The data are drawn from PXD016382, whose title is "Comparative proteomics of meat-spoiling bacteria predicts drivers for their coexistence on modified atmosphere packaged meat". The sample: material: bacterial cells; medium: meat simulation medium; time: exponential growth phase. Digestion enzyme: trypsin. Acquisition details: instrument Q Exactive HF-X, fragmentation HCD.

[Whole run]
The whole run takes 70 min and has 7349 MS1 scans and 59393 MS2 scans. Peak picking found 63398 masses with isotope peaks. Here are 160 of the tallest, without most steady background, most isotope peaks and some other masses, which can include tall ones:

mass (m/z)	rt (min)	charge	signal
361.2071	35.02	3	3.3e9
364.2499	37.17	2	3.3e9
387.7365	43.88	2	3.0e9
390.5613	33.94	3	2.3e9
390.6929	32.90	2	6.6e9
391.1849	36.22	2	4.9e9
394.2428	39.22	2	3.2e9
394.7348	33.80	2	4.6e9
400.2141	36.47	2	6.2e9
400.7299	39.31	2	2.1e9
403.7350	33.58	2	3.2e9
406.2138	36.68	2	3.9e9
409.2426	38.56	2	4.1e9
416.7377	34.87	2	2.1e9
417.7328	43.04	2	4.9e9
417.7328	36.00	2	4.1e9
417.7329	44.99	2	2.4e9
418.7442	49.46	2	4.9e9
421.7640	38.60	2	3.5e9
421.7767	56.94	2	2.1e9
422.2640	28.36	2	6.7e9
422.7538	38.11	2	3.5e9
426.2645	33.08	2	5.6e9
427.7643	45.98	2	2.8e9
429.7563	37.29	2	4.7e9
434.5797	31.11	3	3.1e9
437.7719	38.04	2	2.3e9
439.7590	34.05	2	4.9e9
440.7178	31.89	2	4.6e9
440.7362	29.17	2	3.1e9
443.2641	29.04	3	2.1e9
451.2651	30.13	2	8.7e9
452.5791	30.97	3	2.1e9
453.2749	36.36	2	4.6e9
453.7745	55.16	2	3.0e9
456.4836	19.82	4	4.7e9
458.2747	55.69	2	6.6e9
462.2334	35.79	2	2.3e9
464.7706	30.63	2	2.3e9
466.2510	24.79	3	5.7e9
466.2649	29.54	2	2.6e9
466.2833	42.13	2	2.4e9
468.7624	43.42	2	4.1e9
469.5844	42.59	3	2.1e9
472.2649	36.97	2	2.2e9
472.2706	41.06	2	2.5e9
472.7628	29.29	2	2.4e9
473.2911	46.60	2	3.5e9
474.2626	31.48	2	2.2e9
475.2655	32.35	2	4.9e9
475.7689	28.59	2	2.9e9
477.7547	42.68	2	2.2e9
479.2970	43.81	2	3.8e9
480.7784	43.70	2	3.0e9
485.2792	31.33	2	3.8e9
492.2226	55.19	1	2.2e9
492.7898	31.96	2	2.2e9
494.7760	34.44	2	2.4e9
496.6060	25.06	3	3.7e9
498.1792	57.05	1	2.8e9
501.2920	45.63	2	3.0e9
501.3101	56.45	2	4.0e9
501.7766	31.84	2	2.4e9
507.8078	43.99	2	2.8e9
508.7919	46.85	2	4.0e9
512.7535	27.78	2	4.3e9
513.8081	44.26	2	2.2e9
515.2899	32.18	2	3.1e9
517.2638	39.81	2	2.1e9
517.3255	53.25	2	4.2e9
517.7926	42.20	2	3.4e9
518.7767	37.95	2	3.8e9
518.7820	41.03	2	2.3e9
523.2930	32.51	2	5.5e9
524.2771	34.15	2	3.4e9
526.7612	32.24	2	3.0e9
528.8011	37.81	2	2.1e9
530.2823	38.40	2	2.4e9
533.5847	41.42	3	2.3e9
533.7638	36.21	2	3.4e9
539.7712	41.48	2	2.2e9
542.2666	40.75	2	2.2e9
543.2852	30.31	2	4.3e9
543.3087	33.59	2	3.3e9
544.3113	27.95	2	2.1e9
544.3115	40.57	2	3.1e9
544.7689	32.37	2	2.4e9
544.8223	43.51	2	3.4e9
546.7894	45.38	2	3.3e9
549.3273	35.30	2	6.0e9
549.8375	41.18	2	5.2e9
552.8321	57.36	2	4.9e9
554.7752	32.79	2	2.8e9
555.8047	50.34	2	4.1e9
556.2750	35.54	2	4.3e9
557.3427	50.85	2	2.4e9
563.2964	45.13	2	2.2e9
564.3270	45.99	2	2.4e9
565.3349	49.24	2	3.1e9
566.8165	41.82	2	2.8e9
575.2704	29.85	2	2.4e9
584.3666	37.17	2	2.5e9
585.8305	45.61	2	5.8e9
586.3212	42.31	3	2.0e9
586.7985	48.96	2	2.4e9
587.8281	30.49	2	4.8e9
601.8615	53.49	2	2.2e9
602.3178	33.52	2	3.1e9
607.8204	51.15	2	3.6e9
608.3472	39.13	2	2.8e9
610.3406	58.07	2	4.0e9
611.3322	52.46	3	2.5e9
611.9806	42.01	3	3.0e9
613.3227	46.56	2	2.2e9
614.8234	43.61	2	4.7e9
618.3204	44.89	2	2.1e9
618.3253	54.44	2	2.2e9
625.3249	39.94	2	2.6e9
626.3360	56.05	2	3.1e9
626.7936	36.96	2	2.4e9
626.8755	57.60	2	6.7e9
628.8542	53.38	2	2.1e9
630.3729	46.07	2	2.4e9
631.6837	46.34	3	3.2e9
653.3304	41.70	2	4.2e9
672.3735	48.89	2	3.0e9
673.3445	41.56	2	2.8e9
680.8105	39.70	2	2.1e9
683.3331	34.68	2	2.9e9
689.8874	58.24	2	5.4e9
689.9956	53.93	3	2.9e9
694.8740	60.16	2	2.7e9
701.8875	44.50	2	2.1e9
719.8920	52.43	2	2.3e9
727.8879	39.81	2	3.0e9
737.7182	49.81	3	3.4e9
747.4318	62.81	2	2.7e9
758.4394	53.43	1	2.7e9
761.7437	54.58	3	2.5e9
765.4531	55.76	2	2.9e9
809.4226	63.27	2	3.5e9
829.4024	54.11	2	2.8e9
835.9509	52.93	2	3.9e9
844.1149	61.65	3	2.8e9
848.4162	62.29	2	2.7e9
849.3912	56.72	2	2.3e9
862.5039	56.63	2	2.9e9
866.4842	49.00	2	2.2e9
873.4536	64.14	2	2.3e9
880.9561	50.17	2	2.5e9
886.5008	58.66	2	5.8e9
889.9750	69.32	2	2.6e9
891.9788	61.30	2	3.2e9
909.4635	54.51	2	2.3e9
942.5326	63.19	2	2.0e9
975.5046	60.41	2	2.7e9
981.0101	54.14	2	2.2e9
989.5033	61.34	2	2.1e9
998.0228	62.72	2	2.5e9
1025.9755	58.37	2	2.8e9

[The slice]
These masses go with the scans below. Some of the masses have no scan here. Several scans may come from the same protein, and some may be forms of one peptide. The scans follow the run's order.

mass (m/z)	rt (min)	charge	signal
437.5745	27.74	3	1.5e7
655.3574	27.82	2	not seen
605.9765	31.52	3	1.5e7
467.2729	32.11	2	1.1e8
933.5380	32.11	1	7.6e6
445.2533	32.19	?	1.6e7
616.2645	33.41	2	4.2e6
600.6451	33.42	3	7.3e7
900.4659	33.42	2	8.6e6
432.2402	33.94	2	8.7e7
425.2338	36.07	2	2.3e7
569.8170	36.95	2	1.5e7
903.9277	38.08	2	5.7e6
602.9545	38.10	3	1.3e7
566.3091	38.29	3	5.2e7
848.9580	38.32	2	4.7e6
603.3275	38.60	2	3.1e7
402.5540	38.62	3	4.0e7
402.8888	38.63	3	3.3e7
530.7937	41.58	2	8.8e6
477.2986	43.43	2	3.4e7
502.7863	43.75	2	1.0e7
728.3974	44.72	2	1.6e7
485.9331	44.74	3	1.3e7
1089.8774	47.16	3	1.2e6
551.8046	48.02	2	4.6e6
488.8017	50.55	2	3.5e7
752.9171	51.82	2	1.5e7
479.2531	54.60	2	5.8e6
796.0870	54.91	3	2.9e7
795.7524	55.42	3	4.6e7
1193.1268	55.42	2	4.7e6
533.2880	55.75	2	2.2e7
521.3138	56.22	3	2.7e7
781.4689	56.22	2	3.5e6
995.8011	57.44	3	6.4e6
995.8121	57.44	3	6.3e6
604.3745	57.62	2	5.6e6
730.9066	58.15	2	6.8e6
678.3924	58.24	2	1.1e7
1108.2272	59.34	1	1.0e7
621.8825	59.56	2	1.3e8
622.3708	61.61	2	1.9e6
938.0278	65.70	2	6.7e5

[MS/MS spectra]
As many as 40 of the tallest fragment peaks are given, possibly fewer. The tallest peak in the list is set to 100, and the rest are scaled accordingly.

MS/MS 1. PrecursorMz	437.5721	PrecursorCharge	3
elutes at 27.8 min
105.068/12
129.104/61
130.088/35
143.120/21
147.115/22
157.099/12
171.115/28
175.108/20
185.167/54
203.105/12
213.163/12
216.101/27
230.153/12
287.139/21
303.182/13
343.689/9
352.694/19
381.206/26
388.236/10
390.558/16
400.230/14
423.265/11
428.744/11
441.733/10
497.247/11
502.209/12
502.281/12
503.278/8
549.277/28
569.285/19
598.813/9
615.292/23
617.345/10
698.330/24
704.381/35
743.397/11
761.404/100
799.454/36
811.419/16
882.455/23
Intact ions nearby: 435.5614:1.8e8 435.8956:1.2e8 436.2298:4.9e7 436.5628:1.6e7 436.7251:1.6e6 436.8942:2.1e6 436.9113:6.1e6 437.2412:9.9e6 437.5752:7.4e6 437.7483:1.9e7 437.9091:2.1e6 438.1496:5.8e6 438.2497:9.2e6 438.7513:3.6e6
Assigned peaks: 185.167 a2, 213.163 b2, 287.139 int(SQA), 303.182 y2, 441.733 y7^2+, 497.247 y8-NH3^2+, 549.277 y9^2+, 569.285 y4, 598.813 y10^2+, 698.330 y5, 811.419 y6, 882.455 y7
Best candidate: IVSQAIEHEQR at M+1 [0.99]
From: ABC transporter permease (KIJ12_02525, A0A9Q3XUZ3)

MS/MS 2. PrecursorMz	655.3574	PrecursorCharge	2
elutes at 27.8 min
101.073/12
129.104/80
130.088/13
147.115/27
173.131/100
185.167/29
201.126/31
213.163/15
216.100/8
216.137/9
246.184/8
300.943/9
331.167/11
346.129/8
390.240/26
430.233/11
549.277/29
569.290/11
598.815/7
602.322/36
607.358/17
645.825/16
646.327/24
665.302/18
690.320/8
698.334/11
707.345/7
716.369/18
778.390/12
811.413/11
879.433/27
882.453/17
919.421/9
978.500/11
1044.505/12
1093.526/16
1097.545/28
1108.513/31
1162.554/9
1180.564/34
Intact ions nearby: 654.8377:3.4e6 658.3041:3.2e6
Assigned peaks: 101.073 imm Q, 185.167 a2, 213.163 b2, 549.277 y9^2+, 569.290 y4, 598.815 y10^2+, 698.334 y5, 811.413 y6, 882.453 y7, 1097.545 y9
Best candidate: IVSQAIEHEQR [0.99]
From: ABC transporter permease (KIJ12_02525, A0A9Q3XUZ3)
Probably mixed in: KSDVYNPDGSVK, charge 2, m/z 654.83; its peaks: 147.115 y1, 216.137 b2, 246.184 y2, 331.167 b3, 390.240 y4, 430.233 b4, 602.322 y6, 707.345 b6, 716.369 y7, 879.433 y8, 978.500 y9, 1093.526 y10, 1162.554 b11, 1180.564 y11

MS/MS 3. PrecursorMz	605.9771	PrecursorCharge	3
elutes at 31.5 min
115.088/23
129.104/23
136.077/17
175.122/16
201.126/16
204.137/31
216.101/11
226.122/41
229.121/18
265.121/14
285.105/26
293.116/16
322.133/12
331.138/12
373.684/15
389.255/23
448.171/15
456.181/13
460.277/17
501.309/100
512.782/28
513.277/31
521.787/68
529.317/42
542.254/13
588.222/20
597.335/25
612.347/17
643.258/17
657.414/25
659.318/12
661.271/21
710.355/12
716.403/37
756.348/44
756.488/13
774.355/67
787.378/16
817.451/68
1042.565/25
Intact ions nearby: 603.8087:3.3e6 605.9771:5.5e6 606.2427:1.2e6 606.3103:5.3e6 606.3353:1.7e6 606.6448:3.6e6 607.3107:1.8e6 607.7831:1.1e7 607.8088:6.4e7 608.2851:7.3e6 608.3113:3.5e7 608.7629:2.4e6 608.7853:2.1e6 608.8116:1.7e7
Assigned peaks: 129.104 y1-H2O, 201.126 int(SL), 204.137 y2, 216.101 int(SQ), 226.122 int(PQ), 322.133 b6-H2O^2+, 331.138 b6^2+, 501.309 y5, 512.782 y10-H2O^2+, 513.277 y10-NH3^2+, 521.787 y10^2+, 542.254 b10-NH3^2+, 612.347 y6-NH3, 643.258 b6-H2O, 661.271 b6, 710.355 b7-CH4SO, 716.403 y7, 756.348 b7-H2O, 774.355 b7, 817.451 y8, 1042.565 y10
Best candidate: M[+15.9949]TTSHSLPQTSQPSIGK [0.90]
From: DegV family protein (KIJ12_07760, A0A9Q3SZH3)

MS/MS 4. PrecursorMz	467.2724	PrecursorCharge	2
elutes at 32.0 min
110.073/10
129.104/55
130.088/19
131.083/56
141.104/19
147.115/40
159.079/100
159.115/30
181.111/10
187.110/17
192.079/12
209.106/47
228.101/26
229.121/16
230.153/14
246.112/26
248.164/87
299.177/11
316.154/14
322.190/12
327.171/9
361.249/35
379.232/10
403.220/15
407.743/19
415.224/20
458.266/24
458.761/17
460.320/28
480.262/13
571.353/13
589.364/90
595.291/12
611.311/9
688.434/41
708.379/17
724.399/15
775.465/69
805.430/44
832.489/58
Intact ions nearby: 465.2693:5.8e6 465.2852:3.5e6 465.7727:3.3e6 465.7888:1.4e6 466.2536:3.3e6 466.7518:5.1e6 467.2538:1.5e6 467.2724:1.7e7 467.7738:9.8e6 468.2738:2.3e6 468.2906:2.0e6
Assigned peaks: 129.104 y1-H2O, 130.088 y1-NH3, 131.083 a2, 147.115 y1, 159.079 b2, 159.115 int(SV-CO), 187.110 int(SV), 228.101 b3-H2O, 229.121 int(VE), 230.153 y2-H2O, 246.112 b3, 248.164 y2, 316.154 int(SVE), 327.171 b4-H2O, 361.249 y3, 379.232 y7-H2O^2+, 407.743 y8-H2O^2+, 415.224 int(SVEV), 458.266 p-H2O^2+, 458.761 p-NH3^2+, 460.320 y4, 571.353 y5-H2O, 589.364 y5, 688.434 y6, 775.465 y7, 832.489 y8
Best candidate: TGSVEVITK [0.99]
From: DegV family protein (KIJ12_07760, A0A9Q3SZH3)

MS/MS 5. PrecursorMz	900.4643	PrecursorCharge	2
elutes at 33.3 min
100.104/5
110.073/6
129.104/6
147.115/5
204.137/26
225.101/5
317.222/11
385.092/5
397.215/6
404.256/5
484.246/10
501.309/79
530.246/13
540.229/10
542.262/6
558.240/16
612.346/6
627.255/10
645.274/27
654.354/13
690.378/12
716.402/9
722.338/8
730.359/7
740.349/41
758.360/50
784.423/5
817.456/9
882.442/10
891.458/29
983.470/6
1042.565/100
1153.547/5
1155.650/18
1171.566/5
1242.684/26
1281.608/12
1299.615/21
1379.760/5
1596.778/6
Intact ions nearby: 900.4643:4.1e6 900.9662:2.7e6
Compared with scan 3, the neutral mass is about 16.00 Da lighter. The peaks in common include that scan's y2, y5, y7, y8 and y10. Shifted by that mass: scan 3's b6 to 645.274, b7 to 758.360.
Assigned peaks: 110.073 imm H, 129.104 y1-H2O, 147.115 y1, 204.137 y2, 225.101 int(SH), 317.222 y3, 404.256 y4, 501.309 y5, 530.246 a5, 540.229 b5-H2O, 542.262 int(PQTSQ), 558.240 b5, 612.346 y6-NH3, 645.274 b6, 690.378 y13^2+, 716.402 y7, 730.359 a7, 740.349 b7-H2O, 758.360 b7, 784.423 y15^2+, 817.456 y8, 891.458 p-H2O^2+, 983.470 b9, 1042.565 y10, 1153.547 b11-H2O, 1155.650 y11, 1242.684 y12, 1281.608 b12-H2O, 1299.615 b12, 1596.778 b15
Best candidate: MTTSHSLPQTSQPSIGK [0.99]
From: DegV family protein (KIJ12_07760, A0A9Q3SZH3)

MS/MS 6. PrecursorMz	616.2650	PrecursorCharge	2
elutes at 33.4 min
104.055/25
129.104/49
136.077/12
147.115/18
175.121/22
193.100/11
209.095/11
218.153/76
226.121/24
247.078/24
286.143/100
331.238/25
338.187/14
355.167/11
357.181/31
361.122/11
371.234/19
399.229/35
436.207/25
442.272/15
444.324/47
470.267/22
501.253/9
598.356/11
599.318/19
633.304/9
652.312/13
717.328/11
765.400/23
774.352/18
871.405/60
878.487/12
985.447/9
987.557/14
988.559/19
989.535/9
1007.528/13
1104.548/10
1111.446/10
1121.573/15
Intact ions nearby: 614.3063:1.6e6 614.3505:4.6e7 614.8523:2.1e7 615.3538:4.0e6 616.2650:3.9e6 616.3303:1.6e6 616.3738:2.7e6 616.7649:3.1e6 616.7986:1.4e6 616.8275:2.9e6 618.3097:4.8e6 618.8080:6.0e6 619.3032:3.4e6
Assigned peaks: 104.055 imm M, 136.077 imm Y, 175.121 y1, 247.078 b2, 338.187 y2, 361.122 b3, 436.207 y7^2+, 717.328 y5, 774.352 y6, 871.405 y7, 985.447 y8
Best candidate: MDNPGSYEYR [0.99]
From: Replicative DNA helicase (dnaB, A0A9Q3SW15)

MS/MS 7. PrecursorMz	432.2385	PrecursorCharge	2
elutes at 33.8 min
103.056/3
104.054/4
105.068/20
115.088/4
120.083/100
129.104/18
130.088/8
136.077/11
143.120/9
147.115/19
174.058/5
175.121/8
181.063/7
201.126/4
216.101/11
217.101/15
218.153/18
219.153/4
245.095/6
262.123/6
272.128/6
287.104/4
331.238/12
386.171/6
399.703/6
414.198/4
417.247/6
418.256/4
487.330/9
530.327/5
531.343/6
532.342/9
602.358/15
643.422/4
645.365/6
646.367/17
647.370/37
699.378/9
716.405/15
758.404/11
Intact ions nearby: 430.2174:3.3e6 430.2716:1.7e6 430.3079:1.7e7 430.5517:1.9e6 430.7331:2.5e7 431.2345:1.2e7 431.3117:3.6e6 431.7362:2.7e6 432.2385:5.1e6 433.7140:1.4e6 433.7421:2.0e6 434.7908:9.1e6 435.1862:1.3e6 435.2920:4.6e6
Assigned peaks: 120.083 imm F, 129.104 y1-H2O, 130.088 y1-NH3, 147.115 y1, 201.126 y2-NH3, 218.153 y2, 245.095 b2-NH3, 262.123 b2, 272.128 int(DGV), 287.104 int(NDG), 331.238 y3, 386.171 int(NDGV), 487.330 y5, 602.358 y6, 699.378 y7-NH3, 716.405 y7
Best candidate: FNDGVIAK [0.99]
From: DegV family protein (KIJ12_07760, A0A9Q3SZH3)

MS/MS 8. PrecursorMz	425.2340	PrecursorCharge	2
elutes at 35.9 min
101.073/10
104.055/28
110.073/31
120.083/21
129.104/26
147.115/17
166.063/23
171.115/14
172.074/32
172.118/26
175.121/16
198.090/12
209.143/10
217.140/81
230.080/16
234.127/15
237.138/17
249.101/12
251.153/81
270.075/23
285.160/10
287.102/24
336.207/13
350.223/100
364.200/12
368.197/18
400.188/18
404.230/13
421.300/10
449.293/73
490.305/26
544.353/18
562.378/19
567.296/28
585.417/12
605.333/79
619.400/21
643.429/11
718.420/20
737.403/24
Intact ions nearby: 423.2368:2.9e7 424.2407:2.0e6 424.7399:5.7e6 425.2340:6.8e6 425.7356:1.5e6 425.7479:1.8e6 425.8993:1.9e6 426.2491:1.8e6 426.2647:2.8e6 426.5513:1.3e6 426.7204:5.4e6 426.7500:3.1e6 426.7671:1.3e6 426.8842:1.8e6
Assigned peaks: 104.055 imm M, 175.121 y1, 217.140 a2, 237.138 y4-NH3^2+, 490.305 y4, 605.333 y5, 718.420 y6
Best candidate: MIDTLTR [0.99]
From: Replicative DNA helicase (dnaB, A0A9Q3SW15)

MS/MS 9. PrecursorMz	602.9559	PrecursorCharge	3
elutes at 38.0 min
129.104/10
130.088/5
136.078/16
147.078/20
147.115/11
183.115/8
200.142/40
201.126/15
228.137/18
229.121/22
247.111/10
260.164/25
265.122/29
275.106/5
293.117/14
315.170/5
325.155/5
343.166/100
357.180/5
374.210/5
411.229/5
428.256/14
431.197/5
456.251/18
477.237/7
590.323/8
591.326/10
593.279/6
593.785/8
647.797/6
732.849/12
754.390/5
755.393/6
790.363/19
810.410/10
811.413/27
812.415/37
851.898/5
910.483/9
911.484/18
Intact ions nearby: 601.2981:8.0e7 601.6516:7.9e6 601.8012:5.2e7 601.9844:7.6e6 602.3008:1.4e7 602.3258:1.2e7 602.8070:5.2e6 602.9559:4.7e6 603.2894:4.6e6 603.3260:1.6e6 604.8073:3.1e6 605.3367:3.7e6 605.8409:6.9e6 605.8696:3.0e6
Assigned peaks: 129.104 y1-H2O, 130.088 y1-NH3, 147.115 y1, 200.142 a2, 228.137 b2, 315.170 a3, 325.155 b3-H2O, 343.166 b3, 357.180 int(DGLA), 647.797 y11^2+, 732.849 y13^2+, 790.363 y14^2+
Best candidate: NLDGLAENRGDDDFQK [0.90]
From: Replicative DNA helicase (dnaB, A0A9Q3SW15)

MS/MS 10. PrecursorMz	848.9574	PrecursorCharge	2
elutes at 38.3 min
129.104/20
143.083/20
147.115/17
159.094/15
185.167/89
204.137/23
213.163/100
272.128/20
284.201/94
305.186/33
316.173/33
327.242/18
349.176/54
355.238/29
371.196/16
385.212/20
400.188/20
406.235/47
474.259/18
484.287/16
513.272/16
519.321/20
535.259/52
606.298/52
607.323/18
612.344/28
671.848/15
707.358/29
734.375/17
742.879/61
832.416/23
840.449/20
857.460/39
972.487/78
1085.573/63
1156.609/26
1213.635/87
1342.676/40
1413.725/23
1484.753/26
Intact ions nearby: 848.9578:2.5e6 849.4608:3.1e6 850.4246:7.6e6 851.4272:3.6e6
Assigned peaks: 129.104 y1-H2O, 143.083 int(AA), 147.115 y1, 185.167 a2, 204.137 y2, 213.163 b2, 272.128 int(AAE), 284.201 b3, 305.186 y3, 327.242 a4, 355.238 b4, 371.196 int(VAAE), 406.235 y4, 484.287 b5, 519.321 y5, 607.323 y12^2+, 612.344 b7, 671.848 y13^2+, 707.358 y14^2+, 742.879 y15^2+, 840.449 b9, 857.460 y8, 972.487 y9, 1085.573 y10, 1156.609 y11, 1213.635 y12, 1342.676 y13, 1413.725 y14, 1484.753 y15
Best candidate: LVAAEGAIDSNHLTTGK [0.99]
From: Replicative DNA helicase (dnaB, A0A9Q3SW15)

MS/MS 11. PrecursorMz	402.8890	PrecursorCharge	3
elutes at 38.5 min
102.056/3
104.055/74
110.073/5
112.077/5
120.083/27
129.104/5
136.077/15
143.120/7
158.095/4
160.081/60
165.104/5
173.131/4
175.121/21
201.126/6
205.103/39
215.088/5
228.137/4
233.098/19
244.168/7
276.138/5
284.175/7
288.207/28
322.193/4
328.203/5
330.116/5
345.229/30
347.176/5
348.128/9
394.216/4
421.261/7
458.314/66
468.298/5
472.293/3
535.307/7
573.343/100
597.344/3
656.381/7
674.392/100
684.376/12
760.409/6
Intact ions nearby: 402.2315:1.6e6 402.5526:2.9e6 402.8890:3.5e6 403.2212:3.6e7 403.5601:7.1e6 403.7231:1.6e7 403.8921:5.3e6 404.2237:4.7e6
Assigned peaks: 102.056 imm E, 110.073 imm H, 120.083 imm F, 129.104 y1-H2O, 136.077 imm Y, 276.138 b2, 284.175 y2, 347.176 b3, 468.298 y4, 597.344 y5, 760.409 y6
Best candidate: FQAVYEAIHK at M+1 [0.90]
From: DegV family protein (KIJ12_07760, A0A9Q3SZH3)

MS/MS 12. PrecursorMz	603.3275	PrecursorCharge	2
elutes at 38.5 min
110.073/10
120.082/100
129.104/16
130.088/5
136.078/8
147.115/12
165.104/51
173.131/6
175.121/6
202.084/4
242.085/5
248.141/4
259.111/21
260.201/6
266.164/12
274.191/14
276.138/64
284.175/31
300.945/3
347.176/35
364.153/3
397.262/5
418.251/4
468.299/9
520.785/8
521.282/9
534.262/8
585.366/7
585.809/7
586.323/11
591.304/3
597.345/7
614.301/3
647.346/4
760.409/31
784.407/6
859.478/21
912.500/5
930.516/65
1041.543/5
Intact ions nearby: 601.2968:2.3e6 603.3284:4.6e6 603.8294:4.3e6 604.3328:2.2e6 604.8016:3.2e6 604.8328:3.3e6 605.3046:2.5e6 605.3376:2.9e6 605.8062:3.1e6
Assigned peaks: 110.073 imm H, 120.082 imm F, 129.104 y1-H2O, 130.088 y1-NH3, 136.078 imm Y, 147.115 y1, 248.141 a2, 259.111 b2-NH3, 266.164 y2-H2O, 276.138 b2, 284.175 y2, 347.176 b3, 364.153 int(YEA), 397.262 y3, 468.299 y4, 520.785 y9-H2O^2+, 521.282 y9-NH3^2+, 591.304 b5-H2O, 597.345 y5, 760.409 y6, 859.478 y7, 912.500 y8-H2O, 930.516 y8, 1041.543 y9-NH3
Best candidate: FQAVYEAIHK [0.99]
From: DegV family protein (KIJ12_07760, A0A9Q3SZH3)

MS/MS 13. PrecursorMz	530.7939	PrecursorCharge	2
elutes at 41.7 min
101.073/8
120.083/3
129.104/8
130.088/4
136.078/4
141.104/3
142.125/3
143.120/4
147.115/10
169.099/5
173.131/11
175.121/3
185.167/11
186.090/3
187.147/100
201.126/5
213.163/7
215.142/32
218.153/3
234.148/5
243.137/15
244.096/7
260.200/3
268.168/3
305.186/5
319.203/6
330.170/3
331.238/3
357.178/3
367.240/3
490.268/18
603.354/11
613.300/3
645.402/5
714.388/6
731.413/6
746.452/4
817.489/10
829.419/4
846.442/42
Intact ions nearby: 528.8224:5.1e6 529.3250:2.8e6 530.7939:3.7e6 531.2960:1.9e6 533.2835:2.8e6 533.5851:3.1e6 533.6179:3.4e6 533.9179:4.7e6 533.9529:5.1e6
Assigned peaks: 129.104 y1-H2O, 130.088 y1-NH3, 147.115 y1, 187.147 a2, 215.142 b2, 260.200 y2, 330.170 b3, 714.388 y6-NH3, 731.413 y6, 829.419 y7-NH3, 846.442 y7
Best candidate: TLDNDNKIK [0.65]
From: Transcriptional regulator, AraC family protein (BTBSAS_150052, A0A2X0QGX3, Brochothrix thermosphacta), if the peptide is right

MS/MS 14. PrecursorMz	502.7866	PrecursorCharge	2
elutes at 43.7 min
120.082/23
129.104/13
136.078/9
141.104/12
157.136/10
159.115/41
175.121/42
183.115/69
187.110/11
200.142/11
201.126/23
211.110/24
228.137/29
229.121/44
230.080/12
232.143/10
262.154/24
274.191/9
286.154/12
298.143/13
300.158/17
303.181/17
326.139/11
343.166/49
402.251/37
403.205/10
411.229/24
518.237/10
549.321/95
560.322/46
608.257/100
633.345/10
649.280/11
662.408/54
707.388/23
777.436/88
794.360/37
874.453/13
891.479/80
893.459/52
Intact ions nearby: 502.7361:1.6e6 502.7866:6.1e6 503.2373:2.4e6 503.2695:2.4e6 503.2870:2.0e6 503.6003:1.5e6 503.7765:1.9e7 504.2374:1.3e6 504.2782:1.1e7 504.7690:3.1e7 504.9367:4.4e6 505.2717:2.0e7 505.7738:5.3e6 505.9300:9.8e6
Assigned peaks: 120.082 imm F, 175.121 y1, 200.142 a2, 211.110 b2-NH3, 228.137 b2, 230.080 int(ND), 286.154 y2-NH3, 303.181 y2, 326.139 b3-NH3, 343.166 b3, 402.251 y3, 549.321 y4, 662.408 y5, 777.436 y6, 874.453 y7-NH3, 891.479 y7
Best candidate: INDLFVQR [0.99]
From: ABC transporter permease (KIJ12_02525, A0A9Q3XUZ3)
Probably mixed in: IDAFSQIGR, charge 2, m/z 503.78; its peaks: 229.121 b2, 232.143 y2, 300.158 b3, 560.322 y5, 707.388 y6, 893.459 y8

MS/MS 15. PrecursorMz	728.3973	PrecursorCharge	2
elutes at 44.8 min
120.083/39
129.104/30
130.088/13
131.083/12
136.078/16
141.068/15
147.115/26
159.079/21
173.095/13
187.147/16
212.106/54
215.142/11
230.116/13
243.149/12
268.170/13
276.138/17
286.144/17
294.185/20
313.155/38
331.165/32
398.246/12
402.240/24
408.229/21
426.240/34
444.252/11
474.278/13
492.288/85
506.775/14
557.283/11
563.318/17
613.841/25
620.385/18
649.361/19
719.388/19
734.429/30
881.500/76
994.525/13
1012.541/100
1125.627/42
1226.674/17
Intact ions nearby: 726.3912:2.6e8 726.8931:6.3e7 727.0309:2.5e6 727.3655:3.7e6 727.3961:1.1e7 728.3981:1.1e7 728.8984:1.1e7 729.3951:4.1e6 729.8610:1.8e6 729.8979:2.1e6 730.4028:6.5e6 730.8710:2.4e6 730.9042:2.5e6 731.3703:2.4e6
Assigned peaks: 120.083 imm F, 129.104 y1-H2O, 130.088 y1-NH3, 131.083 a2, 141.068 b2-H2O, 147.115 y1, 159.079 b2, 173.095 int(TA), 187.147 int(TL-CO), 212.106 b3-H2O, 215.142 int(TL), 230.116 b3, 243.149 int(NK), 294.185 y2, 313.155 b4-H2O, 331.165 b4, 426.240 b5-H2O, 444.252 b5, 474.278 y4-H2O, 492.288 y4, 506.775 y8^2+, 557.283 b6-H2O, 563.318 y9^2+, 613.841 y10^2+, 620.385 y5, 649.361 y11^2+, 719.388 p-H2O^2+, 734.429 y6, 881.500 y7, 994.525 y8-H2O, 1012.541 y8, 1125.627 y9, 1226.674 y10
Best candidate: GTATLMFNKPTFK [0.99]
From: Replicative DNA helicase (dnaB, A0A9Q3SW15)

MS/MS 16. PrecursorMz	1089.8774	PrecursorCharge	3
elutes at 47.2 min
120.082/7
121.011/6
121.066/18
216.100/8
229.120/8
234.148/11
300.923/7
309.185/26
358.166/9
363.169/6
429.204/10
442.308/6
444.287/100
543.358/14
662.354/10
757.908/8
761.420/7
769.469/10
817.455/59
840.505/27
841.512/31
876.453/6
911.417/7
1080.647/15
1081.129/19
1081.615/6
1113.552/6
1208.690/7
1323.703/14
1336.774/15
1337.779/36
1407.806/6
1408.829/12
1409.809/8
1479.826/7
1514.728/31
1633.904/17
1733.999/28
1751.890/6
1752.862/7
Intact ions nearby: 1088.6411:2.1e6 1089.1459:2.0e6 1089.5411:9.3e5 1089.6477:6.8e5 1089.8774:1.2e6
Assigned peaks: no ion series assigned
Best candidate: not identified

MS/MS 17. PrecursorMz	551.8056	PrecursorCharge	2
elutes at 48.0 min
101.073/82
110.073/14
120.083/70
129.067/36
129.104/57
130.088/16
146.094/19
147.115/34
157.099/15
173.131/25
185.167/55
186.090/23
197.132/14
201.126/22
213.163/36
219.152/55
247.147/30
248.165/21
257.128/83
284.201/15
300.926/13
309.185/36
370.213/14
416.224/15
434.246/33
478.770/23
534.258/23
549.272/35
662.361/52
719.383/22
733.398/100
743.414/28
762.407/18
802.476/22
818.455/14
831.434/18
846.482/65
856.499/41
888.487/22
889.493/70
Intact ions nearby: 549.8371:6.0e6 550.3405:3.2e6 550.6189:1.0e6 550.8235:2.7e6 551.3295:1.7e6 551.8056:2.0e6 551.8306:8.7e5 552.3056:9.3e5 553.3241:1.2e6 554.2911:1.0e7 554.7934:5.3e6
Assigned peaks: 101.073 a2, 129.067 b2, 129.104 y1-H2O, 130.088 y1-NH3, 147.115 y1, 186.090 int(GQ), 248.165 y2, 257.128 b3, 370.213 b4, 434.246 y3, 478.770 y8-H2O^2+, 549.272 y4, 662.361 y5, 733.398 y6, 846.482 y7
Best candidate: AGQLALDWTK [0.99]
From: ABC transporter permease (KIJ12_02525, A0A9Q3XUZ3)

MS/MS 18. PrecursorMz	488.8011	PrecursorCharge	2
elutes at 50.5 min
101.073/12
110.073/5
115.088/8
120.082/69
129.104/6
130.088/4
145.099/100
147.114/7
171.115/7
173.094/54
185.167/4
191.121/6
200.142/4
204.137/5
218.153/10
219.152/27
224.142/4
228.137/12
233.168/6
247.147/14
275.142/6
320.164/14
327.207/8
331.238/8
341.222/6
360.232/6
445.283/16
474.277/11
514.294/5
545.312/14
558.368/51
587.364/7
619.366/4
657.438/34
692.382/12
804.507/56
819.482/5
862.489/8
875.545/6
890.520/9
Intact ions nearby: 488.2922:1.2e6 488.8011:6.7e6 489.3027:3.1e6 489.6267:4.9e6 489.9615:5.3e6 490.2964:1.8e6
Assigned peaks: 120.082 imm F, 129.104 y1-H2O, 130.088 y1-NH3, 145.099 a2, 147.114 y1, 173.094 b2, 200.142 y2-H2O, 218.153 y2, 219.152 int(FV-CO), 228.137 int(LN), 247.147 int(FV), 320.164 b3, 327.207 int(VLN), 331.238 y3, 341.222 int(LNI), 360.232 int(FVL), 445.283 y4, 474.277 int(FVLN), 558.368 y5, 657.438 y6, 804.507 y7, 875.545 y8
Best candidate: TAFVLNIAK [0.99]
From: Replicative DNA helicase (dnaB, A0A9Q3SW15)

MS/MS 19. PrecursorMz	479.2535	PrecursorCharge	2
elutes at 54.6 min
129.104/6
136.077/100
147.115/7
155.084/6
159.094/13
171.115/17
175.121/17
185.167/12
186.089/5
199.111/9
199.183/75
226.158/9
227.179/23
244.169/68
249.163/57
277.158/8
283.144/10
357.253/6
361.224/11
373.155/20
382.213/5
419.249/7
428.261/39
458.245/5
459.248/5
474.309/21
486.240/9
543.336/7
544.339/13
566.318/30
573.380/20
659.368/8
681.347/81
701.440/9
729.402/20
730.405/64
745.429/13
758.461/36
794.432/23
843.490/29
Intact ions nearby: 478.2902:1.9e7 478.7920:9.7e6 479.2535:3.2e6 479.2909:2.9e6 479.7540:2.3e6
Assigned peaks: 136.077 imm Y, 175.121 y1, 249.163 a2, 277.158 b2, 419.249 y3, 566.318 y4, 681.347 y5, 794.432 y6
Best candidate: YLDFMIR [0.99]
From: ABC transporter permease (KIJ12_02525, A0A9Q3XUZ3)

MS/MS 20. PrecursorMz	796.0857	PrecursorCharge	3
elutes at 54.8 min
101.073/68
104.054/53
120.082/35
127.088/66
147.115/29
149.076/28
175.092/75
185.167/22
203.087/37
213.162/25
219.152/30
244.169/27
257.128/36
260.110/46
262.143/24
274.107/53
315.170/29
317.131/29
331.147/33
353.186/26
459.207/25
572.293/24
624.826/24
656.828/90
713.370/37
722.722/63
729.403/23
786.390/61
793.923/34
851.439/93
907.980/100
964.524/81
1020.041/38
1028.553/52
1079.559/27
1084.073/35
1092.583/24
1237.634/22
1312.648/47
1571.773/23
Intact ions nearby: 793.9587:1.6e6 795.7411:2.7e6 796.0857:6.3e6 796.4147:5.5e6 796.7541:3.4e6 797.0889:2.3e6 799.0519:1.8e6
Assigned peaks: 101.073 imm Q, 104.054 imm M, 147.115 y1, 175.092 a2, 203.087 b2, 257.128 int(QQ), 260.110 int(MQ), 262.143 y2, 331.147 b3, 459.207 b4, 572.293 b5, 729.403 y12^2+, 793.923 y13^2+, 851.439 y14^2+, 907.980 y15^2+, 964.524 y16^2+, 1020.041 y17-NH3^2+, 1028.553 y17^2+, 1084.073 y18-NH3^2+, 1092.583 y18^2+
Best candidate: AMQQLIDEQRPIDMLTLQDK [0.90]
From: Replicative DNA helicase (dnaB, A0A9Q3SW15)

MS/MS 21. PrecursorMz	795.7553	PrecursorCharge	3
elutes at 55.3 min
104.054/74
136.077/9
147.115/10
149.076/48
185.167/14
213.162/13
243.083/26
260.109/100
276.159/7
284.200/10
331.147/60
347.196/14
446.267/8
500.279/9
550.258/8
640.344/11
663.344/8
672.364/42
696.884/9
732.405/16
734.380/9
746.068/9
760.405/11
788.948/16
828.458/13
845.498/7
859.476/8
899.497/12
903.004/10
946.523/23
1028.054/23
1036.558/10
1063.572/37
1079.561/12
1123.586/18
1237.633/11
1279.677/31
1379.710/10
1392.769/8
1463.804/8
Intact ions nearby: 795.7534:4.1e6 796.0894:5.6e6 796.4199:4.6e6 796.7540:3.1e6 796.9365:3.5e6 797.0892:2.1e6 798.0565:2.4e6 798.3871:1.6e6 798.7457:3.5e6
Assigned peaks: 104.054 imm M, 136.077 imm Y, 147.115 y1, 243.083 b2-NH3, 260.109 b2, 276.159 y2, 331.147 b3, 347.196 y3, 446.267 y4, 640.344 y13^2+, 672.364 y6, 696.884 y14^2+, 732.405 y15^2+, 788.948 y16^2+, 828.458 y8, 845.498 y17^2+, 899.497 y9, 903.004 y18^2+, 946.523 y19^2+, 1028.054 y20^2+, 1036.558 y10, 1063.572 y21^2+, 1123.586 y11, 1279.677 y13, 1392.769 y14, 1463.804 y15
Best candidate: MQAYSDILAIGVSHAGVPEVAEK [0.99]
From: DegV family protein (KIJ12_07760, A0A9Q3SZH3)
Probably mixed in: IVAAGTGYVLNDGSVR, charge 2, m/z 796.44; its peaks: 213.162 b2, 284.200 b3, 760.405 y7, 859.476 y8, 1079.561 y10, 1237.633 y12, 1379.710 y14

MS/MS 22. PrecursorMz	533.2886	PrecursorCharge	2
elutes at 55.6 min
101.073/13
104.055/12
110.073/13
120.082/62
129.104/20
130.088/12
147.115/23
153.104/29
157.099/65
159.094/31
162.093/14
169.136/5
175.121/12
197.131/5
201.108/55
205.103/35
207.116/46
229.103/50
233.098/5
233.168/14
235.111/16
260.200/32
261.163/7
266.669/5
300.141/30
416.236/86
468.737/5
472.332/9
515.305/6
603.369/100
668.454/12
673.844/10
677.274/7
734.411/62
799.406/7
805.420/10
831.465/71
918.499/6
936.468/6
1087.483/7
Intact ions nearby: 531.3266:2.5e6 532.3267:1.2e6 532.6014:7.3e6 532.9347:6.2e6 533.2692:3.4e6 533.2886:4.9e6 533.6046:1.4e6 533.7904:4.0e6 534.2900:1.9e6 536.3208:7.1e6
Assigned peaks: 104.055 imm M, 120.082 imm F, 175.121 y1, 201.108 int(PM-CO), 207.116 a2, 229.103 int(PM), 233.168 int(LF-CO), 235.111 b2, 261.163 int(LF), 266.669 y4^2+, 300.141 int(PMA), 416.236 y7^2+, 515.305 y4-NH3, 603.369 y5, 734.411 y6, 831.465 y7, 918.499 y8
Best candidate: FSPMAPLFR [0.95]
From: Replicative DNA helicase (dnaB, A0A9Q3SW15)

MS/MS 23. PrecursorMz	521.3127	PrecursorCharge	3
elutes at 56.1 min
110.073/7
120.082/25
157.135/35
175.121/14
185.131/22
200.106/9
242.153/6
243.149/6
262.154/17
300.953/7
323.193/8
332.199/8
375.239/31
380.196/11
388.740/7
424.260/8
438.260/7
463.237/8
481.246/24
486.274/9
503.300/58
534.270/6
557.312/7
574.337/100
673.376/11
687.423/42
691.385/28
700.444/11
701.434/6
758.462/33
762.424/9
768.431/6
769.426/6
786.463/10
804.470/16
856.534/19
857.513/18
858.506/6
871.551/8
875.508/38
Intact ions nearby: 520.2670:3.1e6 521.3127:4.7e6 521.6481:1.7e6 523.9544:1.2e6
Assigned peaks: 110.073 imm H, 157.135 int(LA-CO), 175.121 y1, 185.131 int(LA), 200.106 int(AQ), 242.153 int(QL), 243.149 y4-H2O^2+, 262.154 y2, 375.239 y3, 380.196 b3, 438.260 b8^2+, 463.237 b4-H2O, 481.246 b4, 486.274 y4-NH3, 503.300 y4, 557.312 y5-NH3, 574.337 y5, 673.376 b6-H2O, 687.423 y6, 691.385 b6, 758.462 y7, 786.463 b7-H2O, 804.470 b7, 871.551 y8, 875.508 b8
Best candidate: ELHTPILALAQLSR [0.99]
From: Replicative DNA helicase (dnaB, A0A9Q3SW15)

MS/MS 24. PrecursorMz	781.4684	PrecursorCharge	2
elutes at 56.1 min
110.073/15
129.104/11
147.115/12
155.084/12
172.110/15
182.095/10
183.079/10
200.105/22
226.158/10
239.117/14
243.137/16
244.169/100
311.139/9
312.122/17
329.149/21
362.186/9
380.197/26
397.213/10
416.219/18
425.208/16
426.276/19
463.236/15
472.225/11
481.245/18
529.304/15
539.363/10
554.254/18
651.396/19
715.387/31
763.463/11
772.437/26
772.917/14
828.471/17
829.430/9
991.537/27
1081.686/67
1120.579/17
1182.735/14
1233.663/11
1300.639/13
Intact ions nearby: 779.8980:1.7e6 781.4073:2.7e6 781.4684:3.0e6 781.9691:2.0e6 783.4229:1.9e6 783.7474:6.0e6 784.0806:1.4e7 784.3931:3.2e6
Assigned peaks: 110.073 imm H, 243.137 b2, 362.186 b3-H2O, 380.197 b3, 426.276 int(LAQL), 463.236 b4-H2O, 481.245 b4, 651.396 y12-H2O^2+, 1081.686 y10, 1182.735 y11
Best candidate: ELHTPILALAQLSR [0.60]
From: Replicative DNA helicase (dnaB, A0A9Q3SW15), if the peptide is right
Probably mixed in: QAELEYIWIGDPK, charge 2, m/z 781.41; its peaks: 147.115 y1, 200.105 b2, 244.169 y2, 329.149 b3, 416.219 y4, 529.304 y5, 715.387 y6, 828.471 y7, 991.537 y8, 1120.579 y9, 1233.663 y10

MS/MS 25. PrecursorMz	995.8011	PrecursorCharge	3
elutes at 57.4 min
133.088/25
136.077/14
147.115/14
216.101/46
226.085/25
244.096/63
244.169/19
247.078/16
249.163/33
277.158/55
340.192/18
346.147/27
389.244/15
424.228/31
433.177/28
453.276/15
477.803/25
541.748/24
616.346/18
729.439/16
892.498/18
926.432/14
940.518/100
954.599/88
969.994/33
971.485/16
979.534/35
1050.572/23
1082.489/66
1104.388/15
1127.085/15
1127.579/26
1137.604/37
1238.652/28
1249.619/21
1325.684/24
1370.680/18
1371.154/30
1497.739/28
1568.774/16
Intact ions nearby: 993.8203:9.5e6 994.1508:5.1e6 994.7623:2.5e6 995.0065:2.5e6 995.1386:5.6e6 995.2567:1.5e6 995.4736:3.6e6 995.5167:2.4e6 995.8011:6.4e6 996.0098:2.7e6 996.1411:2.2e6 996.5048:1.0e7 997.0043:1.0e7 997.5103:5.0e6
Assigned peaks: 147.115 y1, 216.101 a2, 226.085 b2-H2O, 244.096 b2, 340.192 int(PIE), 389.244 y3, 453.276 int(PIEI), 477.803 y8^2+, 940.518 y16^2+, 954.599 y8, 1127.579 y20^2+, 1249.619 y22^2+, 1371.154 y25^2+
Best candidate: NEGGEDEGN[+0.9840]SDPRDEEEAVPIEIILEK at M+1 [0.60]
From: Replicative DNA helicase (dnaB, A0A9Q3SW15), if the peptide is right

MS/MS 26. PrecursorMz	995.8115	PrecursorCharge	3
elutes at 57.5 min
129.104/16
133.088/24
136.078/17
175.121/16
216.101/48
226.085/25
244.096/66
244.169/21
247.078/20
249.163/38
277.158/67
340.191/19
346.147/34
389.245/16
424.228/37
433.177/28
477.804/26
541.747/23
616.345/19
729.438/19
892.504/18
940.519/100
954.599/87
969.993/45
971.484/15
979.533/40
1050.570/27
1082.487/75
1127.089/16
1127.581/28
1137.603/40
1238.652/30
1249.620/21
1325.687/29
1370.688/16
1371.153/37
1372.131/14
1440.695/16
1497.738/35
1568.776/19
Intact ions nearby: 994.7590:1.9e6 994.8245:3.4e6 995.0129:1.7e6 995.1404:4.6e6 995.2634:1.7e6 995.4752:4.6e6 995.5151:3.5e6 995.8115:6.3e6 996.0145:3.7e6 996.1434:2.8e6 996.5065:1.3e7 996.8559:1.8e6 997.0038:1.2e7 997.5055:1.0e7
Assigned peaks: 129.104 y1-H2O, 216.101 a2, 226.085 b2-H2O, 244.096 b2, 340.191 int(PIE), 389.245 y3, 477.804 y8^2+, 940.519 y16^2+, 954.599 y8, 1127.089 y20^2+, 1127.581 y20^2+ isotope
Best candidate: NEGGEDEGNSDPRDEEEAVPIEIILEK at M+2 [0.30] / NEGGEDEGN[+0.9840]SDPRDEEEAVPIEIILEK at M+1 [0.30]
From: Replicative DNA helicase (dnaB, A0A9Q3SW15), if the peptide is right

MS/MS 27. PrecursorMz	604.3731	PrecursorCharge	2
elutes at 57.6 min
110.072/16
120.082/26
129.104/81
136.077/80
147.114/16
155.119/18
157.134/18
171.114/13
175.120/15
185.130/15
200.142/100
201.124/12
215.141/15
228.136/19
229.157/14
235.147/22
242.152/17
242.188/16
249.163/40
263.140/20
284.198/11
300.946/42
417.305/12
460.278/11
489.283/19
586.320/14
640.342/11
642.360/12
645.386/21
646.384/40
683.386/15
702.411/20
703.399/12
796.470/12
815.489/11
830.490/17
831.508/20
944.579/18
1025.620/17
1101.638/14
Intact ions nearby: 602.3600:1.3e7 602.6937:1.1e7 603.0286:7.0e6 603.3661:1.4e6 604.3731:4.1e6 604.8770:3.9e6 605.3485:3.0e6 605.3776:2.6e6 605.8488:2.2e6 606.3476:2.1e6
Assigned peaks: no ion series assigned
Best candidate: unidentified

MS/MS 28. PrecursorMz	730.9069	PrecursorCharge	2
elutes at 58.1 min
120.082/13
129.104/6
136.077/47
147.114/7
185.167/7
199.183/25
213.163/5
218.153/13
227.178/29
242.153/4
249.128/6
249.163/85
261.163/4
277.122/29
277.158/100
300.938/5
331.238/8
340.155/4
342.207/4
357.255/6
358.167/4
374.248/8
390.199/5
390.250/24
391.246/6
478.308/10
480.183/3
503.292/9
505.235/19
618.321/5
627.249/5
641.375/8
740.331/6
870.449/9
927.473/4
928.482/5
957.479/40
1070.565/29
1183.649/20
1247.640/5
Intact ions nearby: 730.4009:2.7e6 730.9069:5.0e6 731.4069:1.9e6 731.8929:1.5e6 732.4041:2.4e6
Assigned peaks: 120.082 imm F, 129.104 y1-H2O, 136.077 imm Y, 147.114 y1, 199.183 int(LL-CO), 218.153 y2, 227.178 int(LL), 249.163 a2, 261.163 int(FI), 277.158 b2, 331.238 y3, 478.308 y4, 641.375 y5, 870.449 y7, 957.479 y8, 1070.565 y9, 1183.649 y10
Best candidate: LYLLSNDYFIAK at M+1 [0.99]
From: ABC transporter permease (KIJ12_02525, A0A9Q3XUZ3)

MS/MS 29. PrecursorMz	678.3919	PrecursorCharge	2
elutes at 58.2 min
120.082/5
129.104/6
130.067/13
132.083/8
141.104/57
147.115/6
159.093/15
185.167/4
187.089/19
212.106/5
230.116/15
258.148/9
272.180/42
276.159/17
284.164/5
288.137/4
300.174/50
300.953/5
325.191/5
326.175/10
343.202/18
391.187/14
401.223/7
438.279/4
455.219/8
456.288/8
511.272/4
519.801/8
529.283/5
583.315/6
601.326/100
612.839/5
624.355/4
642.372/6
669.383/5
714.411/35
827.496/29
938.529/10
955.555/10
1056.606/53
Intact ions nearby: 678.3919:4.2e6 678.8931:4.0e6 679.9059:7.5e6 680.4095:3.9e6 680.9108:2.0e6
Assigned peaks: 129.104 y1-H2O, 147.115 y1, 159.093 imm W, 212.106 int(TQ-H2O), 230.116 int(TQ), 258.148 y2-H2O, 272.180 a2, 276.159 y2, 288.137 int(WT), 300.174 b2, 325.191 int(TQL-H2O), 326.175 int(PID), 343.202 int(TQL), 391.187 y3, 401.223 b3, 455.219 int(PIDE), 456.288 int(TQLL), 511.272 b4-H2O, 519.801 y9-H2O^2+, 529.283 b4, 583.315 y5-H2O, 601.326 y5, 612.839 y10-H2O^2+, 624.355 b5-H2O, 642.372 b5, 669.383 p-H2O^2+, 714.411 y6, 827.496 y7, 938.529 y8-NH3, 955.555 y8, 1056.606 y9
Best candidate: LWTQLLPIDEK [0.99]
From: ABC transporter permease (KIJ12_02525, A0A9Q3XUZ3)

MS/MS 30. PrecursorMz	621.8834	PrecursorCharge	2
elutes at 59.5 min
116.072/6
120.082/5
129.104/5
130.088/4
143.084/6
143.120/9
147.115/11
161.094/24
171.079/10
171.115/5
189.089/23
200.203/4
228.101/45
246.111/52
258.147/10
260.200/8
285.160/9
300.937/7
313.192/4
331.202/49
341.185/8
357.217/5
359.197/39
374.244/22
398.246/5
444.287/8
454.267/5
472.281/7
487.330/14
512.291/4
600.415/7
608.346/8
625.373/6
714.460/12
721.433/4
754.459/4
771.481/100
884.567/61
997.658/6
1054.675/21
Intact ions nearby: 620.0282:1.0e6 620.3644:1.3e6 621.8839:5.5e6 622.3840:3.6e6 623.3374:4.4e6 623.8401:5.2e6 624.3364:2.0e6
Assigned peaks: 129.104 y1-H2O, 130.088 y1-NH3, 143.120 int(GL-CO), 147.115 y1, 161.094 a2, 171.079 b2-H2O, 171.115 int(GL), 189.089 b2, 228.101 b3-H2O, 246.111 b3, 258.147 int(SGL), 260.200 y2, 285.160 int(IGN), 331.202 a4, 341.185 b4-H2O, 357.217 y3-NH3, 359.197 b4, 374.244 y3, 398.246 int(LIGN), 444.287 a5, 454.267 b5-H2O, 472.281 b5, 487.330 y4, 600.415 y5, 714.460 y6, 754.459 y7-NH3, 771.481 y7, 884.567 y8, 997.658 y9, 1054.675 y10
Best candidate: TSGLIGNLLNIK [0.99]
From: DegV family protein (KIJ12_07760, A0A9Q3SZH3)

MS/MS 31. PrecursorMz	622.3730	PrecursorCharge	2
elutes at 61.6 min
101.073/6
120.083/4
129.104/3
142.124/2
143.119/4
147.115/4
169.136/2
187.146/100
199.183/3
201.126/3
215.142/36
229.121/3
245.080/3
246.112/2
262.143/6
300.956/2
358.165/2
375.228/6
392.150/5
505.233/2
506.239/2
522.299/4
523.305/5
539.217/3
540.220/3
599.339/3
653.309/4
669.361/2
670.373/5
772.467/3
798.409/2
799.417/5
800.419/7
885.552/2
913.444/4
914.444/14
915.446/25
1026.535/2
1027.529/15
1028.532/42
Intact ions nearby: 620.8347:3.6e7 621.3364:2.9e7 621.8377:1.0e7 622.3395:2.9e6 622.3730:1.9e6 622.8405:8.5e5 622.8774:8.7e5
Assigned peaks: no ion series assigned
Best candidate: unidentified

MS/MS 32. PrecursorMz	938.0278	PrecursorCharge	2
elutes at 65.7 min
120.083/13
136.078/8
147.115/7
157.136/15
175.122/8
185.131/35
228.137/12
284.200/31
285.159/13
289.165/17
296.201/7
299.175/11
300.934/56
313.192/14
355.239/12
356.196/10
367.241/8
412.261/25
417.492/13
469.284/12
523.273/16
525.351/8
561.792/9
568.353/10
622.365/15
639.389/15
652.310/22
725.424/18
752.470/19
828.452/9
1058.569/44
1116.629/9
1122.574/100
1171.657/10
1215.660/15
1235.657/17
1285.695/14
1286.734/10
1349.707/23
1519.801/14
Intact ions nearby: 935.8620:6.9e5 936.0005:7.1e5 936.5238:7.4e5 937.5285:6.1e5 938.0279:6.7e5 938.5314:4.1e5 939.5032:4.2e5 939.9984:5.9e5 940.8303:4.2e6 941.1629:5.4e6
Assigned peaks: no ion series assigned
Best candidate: not identified

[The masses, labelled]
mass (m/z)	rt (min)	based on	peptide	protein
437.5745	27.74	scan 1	IVSQAIEHEQR at M+1	ABC transporter permease (A0A9Q3XUZ3)
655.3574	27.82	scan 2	IVSQAIEHEQR	ABC transporter permease (A0A9Q3XUZ3)
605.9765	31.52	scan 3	M[+15.9949]TTSHSLPQTSQPSIGK	DegV family protein (A0A9Q3SZH3)
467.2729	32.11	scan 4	TGSVEVITK	DegV family protein (A0A9Q3SZH3)
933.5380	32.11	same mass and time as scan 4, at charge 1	TGSVEVITK	DegV family protein (A0A9Q3SZH3)
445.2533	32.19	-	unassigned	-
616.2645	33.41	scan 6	MDNPGSYEYR	dnaB
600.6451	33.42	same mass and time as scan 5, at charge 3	MTTSHSLPQTSQPSIGK	DegV family protein (A0A9Q3SZH3)
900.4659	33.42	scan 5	MTTSHSLPQTSQPSIGK	DegV family protein (A0A9Q3SZH3)
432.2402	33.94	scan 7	FNDGVIAK	DegV family protein (A0A9Q3SZH3)
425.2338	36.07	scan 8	MIDTLTR	dnaB
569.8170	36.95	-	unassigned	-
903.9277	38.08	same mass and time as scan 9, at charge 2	NLDGLAENRGDDDFQK	dnaB
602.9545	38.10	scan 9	NLDGLAENRGDDDFQK	dnaB
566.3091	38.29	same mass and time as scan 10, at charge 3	LVAAEGAIDSNHLTTGK	dnaB
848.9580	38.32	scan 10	LVAAEGAIDSNHLTTGK	dnaB
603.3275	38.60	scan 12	FQAVYEAIHK	DegV family protein (A0A9Q3SZH3)
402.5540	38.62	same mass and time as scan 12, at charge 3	FQAVYEAIHK	DegV family protein (A0A9Q3SZH3)
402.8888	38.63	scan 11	FQAVYEAIHK at M+1	DegV family protein (A0A9Q3SZH3)
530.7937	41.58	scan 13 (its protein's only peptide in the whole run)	TLDNDNKIK (uncertain)	Transcriptional regulator, AraC family protein (A0A2X0QGX3), if the peptide is right (rests on one peptide)
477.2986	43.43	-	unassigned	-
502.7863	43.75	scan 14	INDLFVQR	ABC transporter permease (A0A9Q3XUZ3)
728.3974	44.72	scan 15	GTATLMFNKPTFK	dnaB
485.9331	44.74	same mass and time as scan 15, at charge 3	GTATLMFNKPTFK	dnaB
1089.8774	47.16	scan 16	unassigned	-
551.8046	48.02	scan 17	AGQLALDWTK	ABC transporter permease (A0A9Q3XUZ3)
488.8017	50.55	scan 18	TAFVLNIAK	dnaB
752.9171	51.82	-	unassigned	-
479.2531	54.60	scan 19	YLDFMIR	ABC transporter permease (A0A9Q3XUZ3)
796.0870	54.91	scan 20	AMQQLIDEQRPIDMLTLQDK	dnaB
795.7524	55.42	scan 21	MQAYSDILAIGVSHAGVPEVAEK	DegV family protein (A0A9Q3SZH3)
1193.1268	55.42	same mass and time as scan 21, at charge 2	MQAYSDILAIGVSHAGVPEVAEK	DegV family protein (A0A9Q3SZH3)
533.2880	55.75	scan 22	FSPMAPLFR	dnaB
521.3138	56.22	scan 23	ELHTPILALAQLSR	dnaB
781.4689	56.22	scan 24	ELHTPILALAQLSR (uncertain)	dnaB, if the peptide is right
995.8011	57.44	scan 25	NEGGEDEGN[+0.9840]SDPRDEEEAVPIEIILEK at M+1 (uncertain)	dnaB, if the peptide is right
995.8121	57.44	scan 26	NEGGEDEGNSDPRDEEEAVPIEIILEK at M+2 (only a guess)	dnaB, if the peptide is right
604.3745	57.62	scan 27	unassigned	-
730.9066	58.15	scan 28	LYLLSNDYFIAK at M+1	ABC transporter permease (A0A9Q3XUZ3)
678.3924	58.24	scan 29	LWTQLLPIDEK	ABC transporter permease (A0A9Q3XUZ3)
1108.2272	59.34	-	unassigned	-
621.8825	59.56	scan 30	TSGLIGNLLNIK	DegV family protein (A0A9Q3SZH3)
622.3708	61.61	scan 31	unassigned	-
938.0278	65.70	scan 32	unassigned	-

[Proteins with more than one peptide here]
- Scans 1, 2, 14, 17, 19, 28 and 29: 6 peptides of ABC transporter permease (KIJ12_02525, A0A9Q3XUZ3). These scans cover residues 3-10, 90-101, 228-248, 271-277 and 352-362 of its 419 residues.
- Scans 3, 4, 5, 7, 11, 12, 21 and 30: 6 peptides of DegV family protein (KIJ12_07760, A0A9Q3SZH3). These scans cover residues 53-79, 177-188, 196-204 and 214-244 of its 283 residues.
- Scans 6, 8, 9, 10, 15, 18, 20, 22 and 23: 9 peptides of Replicative DNA helicase (dnaB, A0A9Q3SW15). These scans cover residues 1-10, 59-78, 123-129, 151-166, 222-230, 256-272, 369-382 and 454-475 of its 488 residues. Scans 24, 25 and 26 may belong here too.